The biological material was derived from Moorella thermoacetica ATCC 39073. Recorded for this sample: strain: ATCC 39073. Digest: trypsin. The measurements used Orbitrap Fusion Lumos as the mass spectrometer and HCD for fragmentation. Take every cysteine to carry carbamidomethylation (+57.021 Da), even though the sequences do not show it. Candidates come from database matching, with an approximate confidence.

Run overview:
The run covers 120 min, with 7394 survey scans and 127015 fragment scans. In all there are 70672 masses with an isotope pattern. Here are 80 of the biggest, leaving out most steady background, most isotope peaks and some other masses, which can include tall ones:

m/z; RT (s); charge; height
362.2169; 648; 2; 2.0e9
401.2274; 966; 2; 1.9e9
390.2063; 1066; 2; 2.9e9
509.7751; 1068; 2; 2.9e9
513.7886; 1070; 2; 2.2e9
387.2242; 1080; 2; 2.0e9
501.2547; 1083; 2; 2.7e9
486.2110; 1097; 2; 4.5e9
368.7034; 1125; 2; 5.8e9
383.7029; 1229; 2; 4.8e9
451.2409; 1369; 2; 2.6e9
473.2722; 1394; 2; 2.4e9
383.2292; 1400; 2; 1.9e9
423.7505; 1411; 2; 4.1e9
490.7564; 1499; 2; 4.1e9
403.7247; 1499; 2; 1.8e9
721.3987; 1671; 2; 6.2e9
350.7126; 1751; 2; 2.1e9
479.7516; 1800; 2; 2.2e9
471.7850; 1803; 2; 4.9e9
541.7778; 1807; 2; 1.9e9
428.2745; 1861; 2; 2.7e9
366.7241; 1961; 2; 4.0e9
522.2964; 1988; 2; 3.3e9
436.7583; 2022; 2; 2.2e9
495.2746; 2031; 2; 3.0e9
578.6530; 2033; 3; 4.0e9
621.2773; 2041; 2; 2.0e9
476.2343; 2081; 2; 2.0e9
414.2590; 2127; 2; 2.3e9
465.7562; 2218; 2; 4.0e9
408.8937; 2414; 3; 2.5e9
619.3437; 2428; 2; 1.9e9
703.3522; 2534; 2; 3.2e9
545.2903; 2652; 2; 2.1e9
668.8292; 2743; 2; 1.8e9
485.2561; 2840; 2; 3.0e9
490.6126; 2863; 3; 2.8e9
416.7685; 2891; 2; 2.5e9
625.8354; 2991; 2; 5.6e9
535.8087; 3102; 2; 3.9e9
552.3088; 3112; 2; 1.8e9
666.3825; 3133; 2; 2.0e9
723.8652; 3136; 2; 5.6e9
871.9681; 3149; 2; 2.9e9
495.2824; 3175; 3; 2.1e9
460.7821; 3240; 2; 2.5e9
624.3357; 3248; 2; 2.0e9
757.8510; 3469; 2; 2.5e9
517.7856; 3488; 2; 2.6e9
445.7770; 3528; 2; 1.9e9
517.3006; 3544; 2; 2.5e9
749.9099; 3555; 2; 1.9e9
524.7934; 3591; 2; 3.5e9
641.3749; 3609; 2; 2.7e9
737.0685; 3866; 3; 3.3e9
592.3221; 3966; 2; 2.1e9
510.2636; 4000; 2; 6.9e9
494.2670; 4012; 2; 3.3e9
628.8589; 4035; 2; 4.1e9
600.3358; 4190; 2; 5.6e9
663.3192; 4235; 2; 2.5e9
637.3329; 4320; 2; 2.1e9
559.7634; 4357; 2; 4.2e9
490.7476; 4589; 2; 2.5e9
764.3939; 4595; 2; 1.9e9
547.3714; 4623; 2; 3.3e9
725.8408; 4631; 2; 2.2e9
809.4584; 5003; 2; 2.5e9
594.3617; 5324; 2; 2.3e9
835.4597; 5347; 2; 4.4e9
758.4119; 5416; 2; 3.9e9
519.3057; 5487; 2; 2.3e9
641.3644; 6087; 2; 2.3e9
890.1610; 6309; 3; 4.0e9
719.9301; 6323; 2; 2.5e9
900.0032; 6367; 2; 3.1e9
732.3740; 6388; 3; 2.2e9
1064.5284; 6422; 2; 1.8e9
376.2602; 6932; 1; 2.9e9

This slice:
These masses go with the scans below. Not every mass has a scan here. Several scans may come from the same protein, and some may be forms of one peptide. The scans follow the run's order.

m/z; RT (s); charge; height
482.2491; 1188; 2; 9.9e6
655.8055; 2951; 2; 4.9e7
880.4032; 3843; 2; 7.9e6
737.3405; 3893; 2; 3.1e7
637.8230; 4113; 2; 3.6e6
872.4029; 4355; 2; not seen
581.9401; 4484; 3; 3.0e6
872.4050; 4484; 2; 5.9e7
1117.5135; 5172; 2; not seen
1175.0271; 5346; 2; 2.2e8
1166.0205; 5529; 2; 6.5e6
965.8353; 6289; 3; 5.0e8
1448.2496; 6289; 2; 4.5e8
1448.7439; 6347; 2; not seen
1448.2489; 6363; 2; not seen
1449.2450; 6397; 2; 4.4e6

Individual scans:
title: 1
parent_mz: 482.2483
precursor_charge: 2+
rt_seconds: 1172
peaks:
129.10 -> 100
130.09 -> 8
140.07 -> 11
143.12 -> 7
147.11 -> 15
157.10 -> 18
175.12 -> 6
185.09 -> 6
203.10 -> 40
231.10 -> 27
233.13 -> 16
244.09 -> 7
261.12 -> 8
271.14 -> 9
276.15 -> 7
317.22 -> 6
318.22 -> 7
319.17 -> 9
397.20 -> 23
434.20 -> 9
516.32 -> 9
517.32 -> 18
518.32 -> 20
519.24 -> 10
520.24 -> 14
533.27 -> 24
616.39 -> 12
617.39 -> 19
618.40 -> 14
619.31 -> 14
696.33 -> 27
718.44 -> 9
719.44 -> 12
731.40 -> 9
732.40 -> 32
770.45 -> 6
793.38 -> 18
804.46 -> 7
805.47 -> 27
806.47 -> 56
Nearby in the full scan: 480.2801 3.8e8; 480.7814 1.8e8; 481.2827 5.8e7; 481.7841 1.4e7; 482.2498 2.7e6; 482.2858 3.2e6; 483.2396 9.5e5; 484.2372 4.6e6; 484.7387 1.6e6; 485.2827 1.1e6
Ranking:
#1 VAPYVDSGR: confident
Protein: Copper amine oxidase-like protein (Moth_2343, Q2RG10)
Annotation: a2+ = 143.12, y1+ = 175.12, y3+ = 319.17, y7++ = 397.20, y4+ = 434.20, y5+ = 533.27, y6+ = 696.33, y7+ = 793.38

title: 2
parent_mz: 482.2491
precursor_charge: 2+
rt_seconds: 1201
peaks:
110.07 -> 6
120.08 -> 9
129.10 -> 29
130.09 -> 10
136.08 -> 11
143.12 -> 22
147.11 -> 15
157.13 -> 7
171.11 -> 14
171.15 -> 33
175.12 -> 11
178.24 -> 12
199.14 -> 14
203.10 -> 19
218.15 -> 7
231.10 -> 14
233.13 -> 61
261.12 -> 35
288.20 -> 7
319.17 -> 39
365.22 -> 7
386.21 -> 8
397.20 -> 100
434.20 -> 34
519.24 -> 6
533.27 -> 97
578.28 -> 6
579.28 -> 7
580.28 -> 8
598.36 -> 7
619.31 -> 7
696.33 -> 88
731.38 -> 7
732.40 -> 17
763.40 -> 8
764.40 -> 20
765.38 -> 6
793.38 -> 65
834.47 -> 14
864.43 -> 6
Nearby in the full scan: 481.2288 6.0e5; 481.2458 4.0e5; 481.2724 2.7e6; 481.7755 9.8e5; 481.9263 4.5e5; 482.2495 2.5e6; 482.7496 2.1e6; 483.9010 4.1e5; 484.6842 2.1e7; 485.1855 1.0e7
The same precursor as scan 1 and at about the same time. The peaks in common include that scan's y1+, y3+, y4+, y5+, y6+, y7+ and y7++.
Ranking:
#1 VAPYVDSGR: confident
Protein: Copper amine oxidase-like protein (Moth_2343, Q2RG10)
Annotation: immonium Y = 136.08, a2+ = 143.12, b2+ = 171.11, y1+ = 175.12, PY-CO internal = 233.13, PY internal = 261.12, y3+ = 319.17, y7++ = 397.20, y4+ = 434.20, y5+ = 533.27, y6+ = 696.33, y7+ = 793.38, y8+ = 864.43

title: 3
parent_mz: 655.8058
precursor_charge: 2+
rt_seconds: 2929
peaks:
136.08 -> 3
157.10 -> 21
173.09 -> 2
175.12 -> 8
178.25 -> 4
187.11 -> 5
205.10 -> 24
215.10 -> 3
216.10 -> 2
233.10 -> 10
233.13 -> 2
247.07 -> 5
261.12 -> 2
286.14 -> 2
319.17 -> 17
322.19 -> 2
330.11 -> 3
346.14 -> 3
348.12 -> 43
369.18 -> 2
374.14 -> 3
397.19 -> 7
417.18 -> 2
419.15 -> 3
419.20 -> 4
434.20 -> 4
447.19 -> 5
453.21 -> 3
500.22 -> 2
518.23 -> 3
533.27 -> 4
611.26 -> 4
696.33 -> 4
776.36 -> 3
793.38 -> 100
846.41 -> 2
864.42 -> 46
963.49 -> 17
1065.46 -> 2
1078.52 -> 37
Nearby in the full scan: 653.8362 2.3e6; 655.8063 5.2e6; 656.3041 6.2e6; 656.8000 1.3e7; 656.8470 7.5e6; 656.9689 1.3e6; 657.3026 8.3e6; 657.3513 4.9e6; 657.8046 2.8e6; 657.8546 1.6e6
Compared with scan 2, the neutral mass is about 347.11 Da heavier. Recurring here: scan 2's y1+, y3+, y4+, y5+, y6+, y7+, y7++ and y8+. Shifted by that mass: scan 2's b2+ to 518.23 (b5+ here).
Ranking:
#1 TMDVAPYVDSGR: confident
Protein: Copper amine oxidase-like protein (Moth_2343, Q2RG10)
Annotation: immonium Y = 136.08, y1+ = 175.12, DV-CO internal = 187.11, a2+ = 205.10, DV internal = 215.10, b2+ = 233.10, PY-CO internal = 233.13, MD internal = 247.07, PY internal = 261.12, DVA internal = 286.14, y3+ = 319.17, b3-H2O+ = 330.11, MDV internal = 346.14, b3+ = 348.12, y7++ = 397.19, y4-NH3+ = 417.18, a4+ = 419.20, y4+ = 434.20, b4+ = 447.19, b5-H2O+ = 500.22, b5+ = 518.23, y5+ = 533.27, y6+ = 696.33, y7-NH3+ = 776.36, y7+ = 793.38, y8-H2O+ = 846.41, y8+ = 864.42, y9+ = 963.49, y10+ = 1078.52

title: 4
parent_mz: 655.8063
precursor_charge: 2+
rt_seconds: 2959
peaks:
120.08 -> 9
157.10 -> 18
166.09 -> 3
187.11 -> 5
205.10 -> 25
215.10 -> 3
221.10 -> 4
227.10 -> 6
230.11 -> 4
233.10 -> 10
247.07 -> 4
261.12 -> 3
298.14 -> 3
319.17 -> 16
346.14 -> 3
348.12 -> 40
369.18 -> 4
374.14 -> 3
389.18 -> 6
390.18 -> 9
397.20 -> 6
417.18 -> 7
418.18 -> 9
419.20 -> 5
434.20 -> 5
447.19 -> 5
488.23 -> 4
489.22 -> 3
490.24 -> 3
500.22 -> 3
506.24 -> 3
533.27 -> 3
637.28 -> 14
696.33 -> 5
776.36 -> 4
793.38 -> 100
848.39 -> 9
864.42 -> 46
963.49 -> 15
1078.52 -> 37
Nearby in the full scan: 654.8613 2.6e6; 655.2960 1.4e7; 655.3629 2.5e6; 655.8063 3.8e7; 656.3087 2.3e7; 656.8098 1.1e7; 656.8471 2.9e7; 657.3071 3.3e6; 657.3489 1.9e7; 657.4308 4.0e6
Same precursor as scan 3. Shared peaks include that scan's y4+, y5+, y6+, y7+, y7++, y8+, y9+ and y10+.
Ranking:
#1 TMDVAPYVDSGR: confident
Protein: Copper amine oxidase-like protein (Moth_2343, Q2RG10)
Annotation: DV-CO internal = 187.11, a2+ = 205.10, DV internal = 215.10, b2+ = 233.10, MD internal = 247.07, PY internal = 261.12, y3+ = 319.17, MDV internal = 346.14, b3+ = 348.12, y7++ = 397.20, MDVA internal = 417.18, a4+ = 419.20, y4+ = 434.20, b4+ = 447.19, b5-H2O+ = 500.22, y5+ = 533.27, y6+ = 696.33, y7-NH3+ = 776.36, y7+ = 793.38, y8+ = 864.42, y9+ = 963.49, y10+ = 1078.52

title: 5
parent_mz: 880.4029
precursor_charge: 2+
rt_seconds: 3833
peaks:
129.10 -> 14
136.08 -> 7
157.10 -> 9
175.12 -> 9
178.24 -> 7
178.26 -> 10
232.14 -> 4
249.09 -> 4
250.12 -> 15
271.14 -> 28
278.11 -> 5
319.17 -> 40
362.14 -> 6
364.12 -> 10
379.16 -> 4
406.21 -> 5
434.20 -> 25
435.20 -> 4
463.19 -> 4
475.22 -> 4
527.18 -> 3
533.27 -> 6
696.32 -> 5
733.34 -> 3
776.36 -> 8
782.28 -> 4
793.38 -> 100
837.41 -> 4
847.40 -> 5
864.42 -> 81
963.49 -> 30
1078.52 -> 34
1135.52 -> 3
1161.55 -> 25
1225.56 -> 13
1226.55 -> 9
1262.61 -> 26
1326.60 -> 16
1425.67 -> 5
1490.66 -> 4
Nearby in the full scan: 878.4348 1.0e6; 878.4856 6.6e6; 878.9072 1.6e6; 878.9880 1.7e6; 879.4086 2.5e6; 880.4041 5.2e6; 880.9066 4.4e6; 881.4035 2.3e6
Compared with scan 4, the neutral mass is about 449.19 Da heavier. Shared peaks include that scan's y3+, y5+, y7+, y8+, y9+ and y10+.
Ranking:
#1 GVNYTM[+15.9949]DVAPYVDSGR: confident
Protein: Copper amine oxidase-like protein (Moth_2343, Q2RG10)
Annotation: a2+ = 129.10, immonium Y = 136.08, b2+ = 157.10, y1+ = 175.12, y2+ = 232.14, TM[+15.9949] internal = 249.09, NY-CO internal = 250.12, b3+ = 271.14, NY internal = 278.11, y3+ = 319.17, M[+15.9949]DV internal = 362.14, TM[+15.9949]D internal = 364.12, NYT internal = 379.16, a4+ = 406.21, b4+ = 434.20, TM[+15.9949]DV internal = 463.19, PYVD internal = 475.22, YTM[+15.9949]D internal = 527.18, y5+ = 533.27, y7-NH3+ = 776.36, y7+ = 793.38, y8-NH3+ = 847.40, y8+ = 864.42, y9+ = 963.49, y10+ = 1078.52, y11-CH4SO+ = 1161.55, y11+ = 1225.56, y12-CH4SO+ = 1262.61, b12+ = 1326.60, y13-CH4SO+ = 1425.67

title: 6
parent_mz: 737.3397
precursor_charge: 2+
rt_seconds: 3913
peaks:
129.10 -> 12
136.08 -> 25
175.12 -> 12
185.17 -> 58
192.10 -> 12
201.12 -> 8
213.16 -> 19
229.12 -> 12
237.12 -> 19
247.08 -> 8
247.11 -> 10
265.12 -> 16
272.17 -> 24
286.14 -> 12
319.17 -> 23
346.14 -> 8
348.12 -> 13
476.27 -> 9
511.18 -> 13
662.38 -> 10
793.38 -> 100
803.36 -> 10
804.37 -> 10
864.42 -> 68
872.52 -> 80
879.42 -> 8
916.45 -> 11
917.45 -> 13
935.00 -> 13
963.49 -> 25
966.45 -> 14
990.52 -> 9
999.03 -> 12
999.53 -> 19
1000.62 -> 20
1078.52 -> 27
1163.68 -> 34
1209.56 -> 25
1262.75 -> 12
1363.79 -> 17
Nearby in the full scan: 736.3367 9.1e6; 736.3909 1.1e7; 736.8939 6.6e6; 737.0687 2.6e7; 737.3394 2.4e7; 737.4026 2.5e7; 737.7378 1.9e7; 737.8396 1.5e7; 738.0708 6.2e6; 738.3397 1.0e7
Relative to scan 4, this peptide measures about 163.07 Da heavier. Recurring here: that scan's y3+, y7+, y8+, y9+ and y10+. Shifted by that mass: scan 4's b3+ to 511.18 (b4+ here).
Ranking:
#1 YTMDVAPYVDSGR: confident
Protein: Copper amine oxidase-like protein (Moth_2343, Q2RG10)
Annotation: immonium Y = 136.08, y1+ = 175.12, a2+ = 237.12, MD internal = 247.08, b2-H2O+ = 247.11, b2+ = 265.12, DVA internal = 286.14, y3+ = 319.17, MDV internal = 346.14, TMD internal = 348.12, b4+ = 511.18, y7+ = 793.38, y8+ = 864.42, y9+ = 963.49, y10+ = 1078.52, y11+ = 1209.56

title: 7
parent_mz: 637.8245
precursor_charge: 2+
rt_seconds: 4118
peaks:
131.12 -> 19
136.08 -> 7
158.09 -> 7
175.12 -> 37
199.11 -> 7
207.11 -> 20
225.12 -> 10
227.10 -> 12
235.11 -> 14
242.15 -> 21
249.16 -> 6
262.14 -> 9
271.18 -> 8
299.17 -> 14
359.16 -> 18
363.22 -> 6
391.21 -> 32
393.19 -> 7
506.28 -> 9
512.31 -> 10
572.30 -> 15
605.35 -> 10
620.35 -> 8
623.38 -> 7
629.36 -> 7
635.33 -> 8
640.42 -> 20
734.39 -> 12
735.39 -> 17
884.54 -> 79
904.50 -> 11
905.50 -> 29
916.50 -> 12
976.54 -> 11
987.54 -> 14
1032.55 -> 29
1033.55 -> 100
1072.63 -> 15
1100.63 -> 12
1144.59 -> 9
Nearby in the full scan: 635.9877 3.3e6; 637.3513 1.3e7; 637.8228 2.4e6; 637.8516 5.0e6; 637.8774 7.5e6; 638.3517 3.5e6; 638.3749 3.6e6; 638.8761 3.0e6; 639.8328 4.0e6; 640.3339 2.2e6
Ranking:
#1 YLANALGVNPEN: doubtful
Protein: Copper amine oxidase-like protein (Moth_2343, Q2RG10), if the peptide is right
Annotation: immonium Y = 136.08, a2+ = 249.16, y3+ = 359.16, b9+ = 916.50

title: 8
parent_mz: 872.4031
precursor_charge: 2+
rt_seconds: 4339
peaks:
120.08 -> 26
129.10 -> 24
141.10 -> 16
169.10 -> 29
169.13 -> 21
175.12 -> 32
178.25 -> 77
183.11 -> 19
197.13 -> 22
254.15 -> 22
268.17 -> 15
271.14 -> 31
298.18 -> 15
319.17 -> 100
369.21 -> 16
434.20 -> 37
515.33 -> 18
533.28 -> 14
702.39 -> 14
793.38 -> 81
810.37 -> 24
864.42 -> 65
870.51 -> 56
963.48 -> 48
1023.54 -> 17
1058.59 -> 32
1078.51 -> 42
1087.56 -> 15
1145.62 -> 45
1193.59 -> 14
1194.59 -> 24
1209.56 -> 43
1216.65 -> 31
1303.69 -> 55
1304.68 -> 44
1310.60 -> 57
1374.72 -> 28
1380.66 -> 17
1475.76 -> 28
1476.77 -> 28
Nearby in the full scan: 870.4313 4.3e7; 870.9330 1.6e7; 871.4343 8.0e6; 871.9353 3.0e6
Relative to scan 5, the neutral mass is about 16.00 Da lighter. Shared peaks include that scan's b4+, y1+, y3+, y5+, y7+, y8+, y9+ and y10+. Shifted by that mass: scan 5's b12+ to 1310.60, y11+ to 1209.56.
Ranking:
#1 GVNYTMDVAPYVDSGR: confident
Protein: Copper amine oxidase-like protein (Moth_2343, Q2RG10)
Annotation: a2+ = 129.10, AP-CO internal = 141.10, AP internal = 169.10, y1+ = 175.12, VAP internal = 268.17, b3+ = 271.14, y3+ = 319.17, b4+ = 434.20, y5+ = 533.28, y7+ = 793.38, y8+ = 864.42, y9+ = 963.48, y10+ = 1078.51, y11+ = 1209.56, b12+ = 1310.60

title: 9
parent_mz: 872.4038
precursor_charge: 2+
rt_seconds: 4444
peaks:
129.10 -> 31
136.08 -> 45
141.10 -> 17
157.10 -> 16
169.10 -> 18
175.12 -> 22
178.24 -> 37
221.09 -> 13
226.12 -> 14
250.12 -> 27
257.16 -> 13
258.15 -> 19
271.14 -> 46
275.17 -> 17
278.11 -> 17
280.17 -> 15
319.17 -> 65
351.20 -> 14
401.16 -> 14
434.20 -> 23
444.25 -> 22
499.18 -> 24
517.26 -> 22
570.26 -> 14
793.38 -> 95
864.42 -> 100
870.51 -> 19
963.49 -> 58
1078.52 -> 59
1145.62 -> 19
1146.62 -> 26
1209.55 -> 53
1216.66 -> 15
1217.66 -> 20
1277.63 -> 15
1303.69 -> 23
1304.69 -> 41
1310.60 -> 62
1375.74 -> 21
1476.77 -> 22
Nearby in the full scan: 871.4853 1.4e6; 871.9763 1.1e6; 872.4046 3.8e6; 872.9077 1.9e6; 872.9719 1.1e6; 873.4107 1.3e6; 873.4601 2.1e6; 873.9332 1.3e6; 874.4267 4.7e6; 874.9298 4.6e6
Same precursor as scan 8, but 2 min later. Recurring here: that scan's b12+, y1+, y3+, y7+, y8+, y9+, y10+ and y11+.
Ranking:
#1 GVNYTMDVAPYVDSGR: confident
Protein: Copper amine oxidase-like protein (Moth_2343, Q2RG10)
Annotation: a2+ = 129.10, immonium Y = 136.08, AP-CO internal = 141.10, b2+ = 157.10, AP internal = 169.10, y1+ = 175.12, NY-CO internal = 250.12, b3+ = 271.14, NY internal = 278.11, y3+ = 319.17, b4+ = 434.20, y7+ = 793.38, y8+ = 864.42, y9+ = 963.49, y10+ = 1078.52, y11+ = 1209.55, b12+ = 1310.60

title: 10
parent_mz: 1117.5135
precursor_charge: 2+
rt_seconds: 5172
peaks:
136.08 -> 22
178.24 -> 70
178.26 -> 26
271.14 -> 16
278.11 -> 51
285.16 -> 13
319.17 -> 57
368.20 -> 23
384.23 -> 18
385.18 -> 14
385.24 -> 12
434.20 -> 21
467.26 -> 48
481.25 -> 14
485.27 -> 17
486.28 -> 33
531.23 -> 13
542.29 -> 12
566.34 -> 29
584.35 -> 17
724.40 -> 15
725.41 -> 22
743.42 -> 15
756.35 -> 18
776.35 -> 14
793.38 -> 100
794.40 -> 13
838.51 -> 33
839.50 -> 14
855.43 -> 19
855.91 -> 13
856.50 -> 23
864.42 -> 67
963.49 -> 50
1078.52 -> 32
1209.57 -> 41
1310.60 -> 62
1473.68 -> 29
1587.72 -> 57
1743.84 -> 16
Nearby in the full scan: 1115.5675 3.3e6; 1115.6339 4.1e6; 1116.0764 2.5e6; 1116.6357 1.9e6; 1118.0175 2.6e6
Against scan 9, the neutral mass is about 490.22 Da heavier. The peaks in common include scan 9's y3+, y7+, y8+, y9+, y10+ and y11+.
Ranking:
#1 YNVNGVNYTMDVAPYVDSGR: confident
Protein: Copper amine oxidase-like protein (Moth_2343, Q2RG10)
Annotation: immonium Y = 136.08, VNG internal = 271.14, b2+ = 278.11, y3+ = 319.17, NVNG internal = 385.18, y4+ = 434.20, b5-NH3+ = 531.23, y7-NH3+ = 776.35, y7+ = 793.38, y8+ = 864.42, y9+ = 963.49, y10+ = 1078.52, y11+ = 1209.57, y12+ = 1310.60, y13+ = 1473.68, y14+ = 1587.72

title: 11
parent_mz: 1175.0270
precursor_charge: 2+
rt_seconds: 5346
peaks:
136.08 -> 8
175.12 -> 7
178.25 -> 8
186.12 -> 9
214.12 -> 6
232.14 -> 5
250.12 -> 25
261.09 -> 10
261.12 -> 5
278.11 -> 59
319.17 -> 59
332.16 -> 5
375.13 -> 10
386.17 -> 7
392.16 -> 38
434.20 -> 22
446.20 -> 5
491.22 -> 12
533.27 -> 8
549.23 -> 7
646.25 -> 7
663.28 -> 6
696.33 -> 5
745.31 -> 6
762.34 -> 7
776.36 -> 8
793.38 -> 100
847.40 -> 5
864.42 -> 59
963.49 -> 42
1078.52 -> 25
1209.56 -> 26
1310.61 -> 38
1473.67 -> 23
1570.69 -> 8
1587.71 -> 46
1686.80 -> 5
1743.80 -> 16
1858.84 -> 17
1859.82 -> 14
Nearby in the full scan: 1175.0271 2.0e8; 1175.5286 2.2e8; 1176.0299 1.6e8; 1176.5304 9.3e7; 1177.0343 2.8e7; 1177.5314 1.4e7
Compared with scan 10, this peptide measures about 115.03 Da heavier. Shared peaks include that scan's y7+, y8+, y9+, y10+, y11+, y12+, y13+ and y14+.
Ranking:
#1 NYNVN[+0.9840]GVNYTMDVAPYVDSGR: confident
Protein: Copper amine oxidase-like protein (Moth_2343, Q2RG10)
Annotation: immonium Y = 136.08, y1+ = 175.12, NV-CO internal = 186.12, NV internal = 214.12, y2+ = 232.14, a2+ = 250.12, b2-NH3+ = 261.09, PY internal = 261.12, b2+ = 278.11, y3+ = 319.17, APY internal = 332.16, b3-NH3+ = 375.13, NVN[+0.9840]G internal = 386.17, b3+ = 392.16, y4+ = 434.20, b4+ = 491.22, y5+ = 533.27, b6-NH3+ = 646.25, b6+ = 663.28, y6+ = 696.33, b7-NH3+ = 745.31, b7+ = 762.34, y7-NH3+ = 776.36, y7+ = 793.38, y8-NH3+ = 847.40, y8+ = 864.42, y9+ = 963.49, y10+ = 1078.52, y11+ = 1209.56, y12+ = 1310.61, y13+ = 1473.67, y14-NH3+ = 1570.69, y14+ = 1587.71, y16+ = 1743.80, y17+ = 1858.84

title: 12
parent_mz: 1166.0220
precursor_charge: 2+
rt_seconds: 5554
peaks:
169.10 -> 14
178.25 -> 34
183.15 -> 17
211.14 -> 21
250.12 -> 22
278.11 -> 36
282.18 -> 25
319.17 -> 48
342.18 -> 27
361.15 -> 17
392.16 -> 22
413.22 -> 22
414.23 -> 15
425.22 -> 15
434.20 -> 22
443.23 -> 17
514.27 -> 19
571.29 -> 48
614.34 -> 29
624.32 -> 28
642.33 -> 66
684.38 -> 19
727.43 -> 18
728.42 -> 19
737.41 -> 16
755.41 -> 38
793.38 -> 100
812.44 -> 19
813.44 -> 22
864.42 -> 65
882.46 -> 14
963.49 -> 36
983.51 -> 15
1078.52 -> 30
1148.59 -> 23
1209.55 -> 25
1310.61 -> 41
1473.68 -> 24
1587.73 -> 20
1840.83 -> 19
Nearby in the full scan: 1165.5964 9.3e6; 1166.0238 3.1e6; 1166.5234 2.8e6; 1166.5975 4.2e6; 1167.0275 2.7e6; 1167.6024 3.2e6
Compared with scan 11, the neutral mass is about 18.01 Da lighter. The peaks in common include that scan's y4+, y7+, y8+, y9+, y10+, y11+, y12+ and y13+. Moved by the same mass: that scan's y17+ to 1840.83.
Ranking:
#1 NYNVN[-17.0265]GVNYTMDVAPYVDSGR: leaning
#2 NYNVNGVN[-17.0265]YTMDVAPYVDSGR: doubtful
Protein: Copper amine oxidase-like protein (Moth_2343, Q2RG10), if the peptide is right
Annotation for the first candidate: AP internal = 169.10, a2+ = 250.12, b2+ = 278.11, y3+ = 319.17, b3+ = 392.16, y4+ = 434.20, y7+ = 793.38, y8+ = 864.42, y9+ = 963.49, y10+ = 1078.52, y11+ = 1209.55, y12+ = 1310.61, y13+ = 1473.68, y17+ = 1840.83

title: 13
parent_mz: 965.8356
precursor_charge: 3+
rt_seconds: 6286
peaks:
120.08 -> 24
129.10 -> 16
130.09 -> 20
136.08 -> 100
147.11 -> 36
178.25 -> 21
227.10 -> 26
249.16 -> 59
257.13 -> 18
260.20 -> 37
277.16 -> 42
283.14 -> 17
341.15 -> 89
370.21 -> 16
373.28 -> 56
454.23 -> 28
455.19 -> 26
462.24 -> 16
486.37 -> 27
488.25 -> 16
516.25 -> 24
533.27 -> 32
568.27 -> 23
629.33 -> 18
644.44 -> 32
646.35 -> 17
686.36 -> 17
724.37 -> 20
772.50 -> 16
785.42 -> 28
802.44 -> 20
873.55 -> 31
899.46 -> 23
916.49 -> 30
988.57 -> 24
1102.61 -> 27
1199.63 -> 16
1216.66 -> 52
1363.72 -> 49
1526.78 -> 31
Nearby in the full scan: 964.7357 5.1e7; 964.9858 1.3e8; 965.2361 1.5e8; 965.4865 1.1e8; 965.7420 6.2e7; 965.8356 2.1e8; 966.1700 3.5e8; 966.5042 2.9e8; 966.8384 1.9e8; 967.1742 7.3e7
Ranking:
#1 YLANALGVNPENIYFNNDTQSAILLK: confident
Protein: Copper amine oxidase-like protein (Moth_2343, Q2RG10)
Annotation: immonium F = 120.08, y1-H2O+ = 129.10, y1-NH3+ = 130.09, immonium Y = 136.08, y1+ = 147.11, PE internal = 227.10, a2+ = 249.16, ANA internal = 257.13, y2+ = 260.20, b2+ = 277.16, NPE internal = 341.15, LANA internal = 370.21, y3+ = 373.28, PENI internal = 454.23, NPEN internal = 455.19, b4+ = 462.24, y4+ = 486.37, b5-NH3+ = 516.25, b5+ = 533.27, b6-NH3+ = 629.33, y6+ = 644.44, b6+ = 646.35, b7-NH3+ = 686.36, y7+ = 772.50, b8-NH3+ = 785.42, b8+ = 802.44, y8+ = 873.55, b9-NH3+ = 899.46, b9+ = 916.49, y9+ = 988.57, y10+ = 1102.61, y11-NH3+ = 1199.63, y11+ = 1216.66, y12+ = 1363.72, y13+ = 1526.78

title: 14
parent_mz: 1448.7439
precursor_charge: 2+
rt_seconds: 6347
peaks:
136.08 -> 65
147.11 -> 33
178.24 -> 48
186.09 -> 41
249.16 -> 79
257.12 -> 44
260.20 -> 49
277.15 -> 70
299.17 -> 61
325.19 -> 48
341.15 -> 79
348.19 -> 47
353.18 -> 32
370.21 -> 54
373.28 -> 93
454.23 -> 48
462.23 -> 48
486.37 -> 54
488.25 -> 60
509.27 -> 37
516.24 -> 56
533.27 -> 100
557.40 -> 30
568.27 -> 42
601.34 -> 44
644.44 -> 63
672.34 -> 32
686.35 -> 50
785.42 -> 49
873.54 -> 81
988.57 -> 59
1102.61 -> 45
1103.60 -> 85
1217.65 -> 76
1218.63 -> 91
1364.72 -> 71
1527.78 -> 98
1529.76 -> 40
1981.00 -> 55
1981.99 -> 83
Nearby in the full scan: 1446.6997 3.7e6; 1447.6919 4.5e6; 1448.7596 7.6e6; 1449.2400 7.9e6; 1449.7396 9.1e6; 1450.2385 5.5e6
Compared with scan 13, the neutral mass is about 0.99 Da heavier. Recurring here: that scan's y1+, y2+, y3+, y4+, y6+, y8+, y9+ and y10+. Shifted by that mass: scan 13's y11+ to 1217.65, y12+ to 1364.72, y13+ to 1527.78.
Ranking:
#1 YLANALGVNPENIYFN[+0.9840]NDTQSAILLK: tentative
#2 YLANALGVNPENIYFNN[+0.9840]DTQSAILLK: tentative
Protein: Copper amine oxidase-like protein (Moth_2343, Q2RG10)
Annotation for the first candidate: immonium Y = 136.08, y1+ = 147.11, AN internal = 186.09, a2+ = 249.16, ANA internal = 257.12, y2+ = 260.20, b2+ = 277.15, LAN internal = 299.17, NPE internal = 341.15, b3+ = 348.19, LANA internal = 370.21, y3+ = 373.28, PENI internal = 454.23, b4+ = 462.23, y4+ = 486.37, b5-NH3+ = 516.24, b5+ = 533.27, y5+ = 557.40, y6+ = 644.44, b7-NH3+ = 686.35, b8-NH3+ = 785.42, y8+ = 873.54, y9+ = 988.57, y10+ = 1102.61, y11+ = 1217.65, y12+ = 1364.72, y13+ = 1527.78, y17+ = 1981.00, y17+ isotope = 1981.99

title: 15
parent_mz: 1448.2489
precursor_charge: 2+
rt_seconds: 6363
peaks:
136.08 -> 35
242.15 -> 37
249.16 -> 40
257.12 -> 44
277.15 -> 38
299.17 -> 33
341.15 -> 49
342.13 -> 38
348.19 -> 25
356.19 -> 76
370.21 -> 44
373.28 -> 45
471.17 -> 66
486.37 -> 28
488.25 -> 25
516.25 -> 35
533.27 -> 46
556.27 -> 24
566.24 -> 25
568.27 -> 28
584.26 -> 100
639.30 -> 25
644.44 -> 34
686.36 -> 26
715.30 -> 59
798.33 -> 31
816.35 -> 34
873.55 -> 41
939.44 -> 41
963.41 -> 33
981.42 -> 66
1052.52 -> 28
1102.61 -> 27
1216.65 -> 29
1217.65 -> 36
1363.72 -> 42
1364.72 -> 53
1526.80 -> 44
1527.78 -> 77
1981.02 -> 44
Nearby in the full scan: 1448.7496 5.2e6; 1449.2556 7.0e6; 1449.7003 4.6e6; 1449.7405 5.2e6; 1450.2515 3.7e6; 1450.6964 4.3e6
The same neutral mass as scan 13, at another charge. Recurring here: scan 13's y3+, y4+, y6+, y8+, y10+, y11+, y12+ and y13+.
Ranking:
#1 YLANALGVNPENIYFNNDTQSAILLK: fairly confident
Protein: Copper amine oxidase-like protein (Moth_2343, Q2RG10)
Annotation: immonium Y = 136.08, ALG internal = 242.15, a2+ = 249.16, ANA internal = 257.12, b2+ = 277.15, LAN internal = 299.17, NPE internal = 341.15, b3+ = 348.19, NALG internal = 356.19, LANA internal = 370.21, y3+ = 373.28, y4+ = 486.37, b5-NH3+ = 516.25, b5+ = 533.27, y6+ = 644.44, b7-NH3+ = 686.36, y8+ = 873.55, y10+ = 1102.61, y11+ = 1216.65, y22++ = 1217.65, y12+ = 1363.72, y12+ isotope = 1364.72, y13+ = 1526.80

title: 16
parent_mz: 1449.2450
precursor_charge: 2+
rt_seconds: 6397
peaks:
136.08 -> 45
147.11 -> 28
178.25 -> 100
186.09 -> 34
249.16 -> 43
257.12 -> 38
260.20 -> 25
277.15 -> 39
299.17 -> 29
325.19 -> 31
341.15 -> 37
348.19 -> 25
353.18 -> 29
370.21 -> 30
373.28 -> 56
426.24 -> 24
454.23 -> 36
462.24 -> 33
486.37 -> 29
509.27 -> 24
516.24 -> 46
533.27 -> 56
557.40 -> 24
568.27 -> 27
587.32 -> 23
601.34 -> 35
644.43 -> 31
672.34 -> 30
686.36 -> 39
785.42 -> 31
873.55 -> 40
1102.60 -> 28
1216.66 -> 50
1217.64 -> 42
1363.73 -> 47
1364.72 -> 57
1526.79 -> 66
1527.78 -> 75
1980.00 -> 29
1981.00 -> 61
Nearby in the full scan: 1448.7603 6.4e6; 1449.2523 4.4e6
Ranking:
#1 YLANALGVNPEN[+0.9840]IYFNNDTQSAILLK as its M+1 isotope: tentative
#2 YLANALGVNPENIYFN[+0.9840]NDTQSAILLK as its M+1 isotope: tentative
Protein: Copper amine oxidase-like protein (Moth_2343, Q2RG10), if the peptide is right
Annotation for the first candidate: immonium Y = 136.08, y1+ = 147.11, AN internal = 186.09, a2+ = 249.16, ANA internal = 257.12, y2+ = 260.20, b2+ = 277.15, LAN internal = 299.17, NPE internal = 341.15, b3+ = 348.19, LANA internal = 370.21, y3+ = 373.28, b4+ = 462.24, y4+ = 486.37, b5-NH3+ = 516.24, b5+ = 533.27, y5+ = 557.40, y6+ = 644.43, b7-NH3+ = 686.36, b8-NH3+ = 785.42, y8+ = 873.55, y10+ = 1102.60, y11+ = 1216.66, y12+ = 1363.73, y13+ = 1526.79, y17+ = 1981.00

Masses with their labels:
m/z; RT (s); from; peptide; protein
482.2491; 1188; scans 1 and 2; VAPYVDSGR; Copper amine oxidase-like protein (Q2RG10)
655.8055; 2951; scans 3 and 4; TMDVAPYVDSGR; Copper amine oxidase-like protein (Q2RG10)
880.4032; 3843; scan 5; GVNYTM[+15.9949]DVAPYVDSGR; Copper amine oxidase-like protein (Q2RG10)
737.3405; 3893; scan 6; YTMDVAPYVDSGR; Copper amine oxidase-like protein (Q2RG10)
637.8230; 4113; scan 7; YLANALGVNPEN (only a guess); Copper amine oxidase-like protein (Q2RG10), if the peptide is right
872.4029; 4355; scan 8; GVNYTMDVAPYVDSGR; Copper amine oxidase-like protein (Q2RG10)
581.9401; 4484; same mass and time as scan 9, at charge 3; GVNYTMDVAPYVDSGR; Copper amine oxidase-like protein (Q2RG10)
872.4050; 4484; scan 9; GVNYTMDVAPYVDSGR; Copper amine oxidase-like protein (Q2RG10)
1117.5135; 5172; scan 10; YNVNGVNYTMDVAPYVDSGR; Copper amine oxidase-like protein (Q2RG10)
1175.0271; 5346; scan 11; NYNVN[+0.9840]GVNYTMDVAPYVDSGR; Copper amine oxidase-like protein (Q2RG10)
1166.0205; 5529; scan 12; NYNVN[-17.0265]GVNYTMDVAPYVDSGR (uncertain); Copper amine oxidase-like protein (Q2RG10), if the peptide is right
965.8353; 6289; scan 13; YLANALGVNPENIYFNNDTQSAILLK; Copper amine oxidase-like protein (Q2RG10)
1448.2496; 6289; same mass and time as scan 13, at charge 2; YLANALGVNPENIYFNNDTQSAILLK; Copper amine oxidase-like protein (Q2RG10)
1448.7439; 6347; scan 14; YLANALGVNPENIYFN[+0.9840]NDTQSAILLK (site uncertain); Copper amine oxidase-like protein (Q2RG10)
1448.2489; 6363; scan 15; YLANALGVNPENIYFNNDTQSAILLK; Copper amine oxidase-like protein (Q2RG10)
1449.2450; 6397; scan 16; YLANALGVNPEN[+0.9840]IYFNNDTQSAILLK as its M+1 isotope (only a guess); Copper amine oxidase-like protein (Q2RG10), if the peptide is right

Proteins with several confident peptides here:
- Scans 1, 2, 3, 4, 5, 6, 8, 9, 10, 11, 13, 14 and 15: 7 peptides of Copper amine oxidase-like protein (Moth_2343, Q2RG10). These scans cover residues 636-656 and 663-688 of its 751 residues. Scans 7, 12 and 16 may belong here too.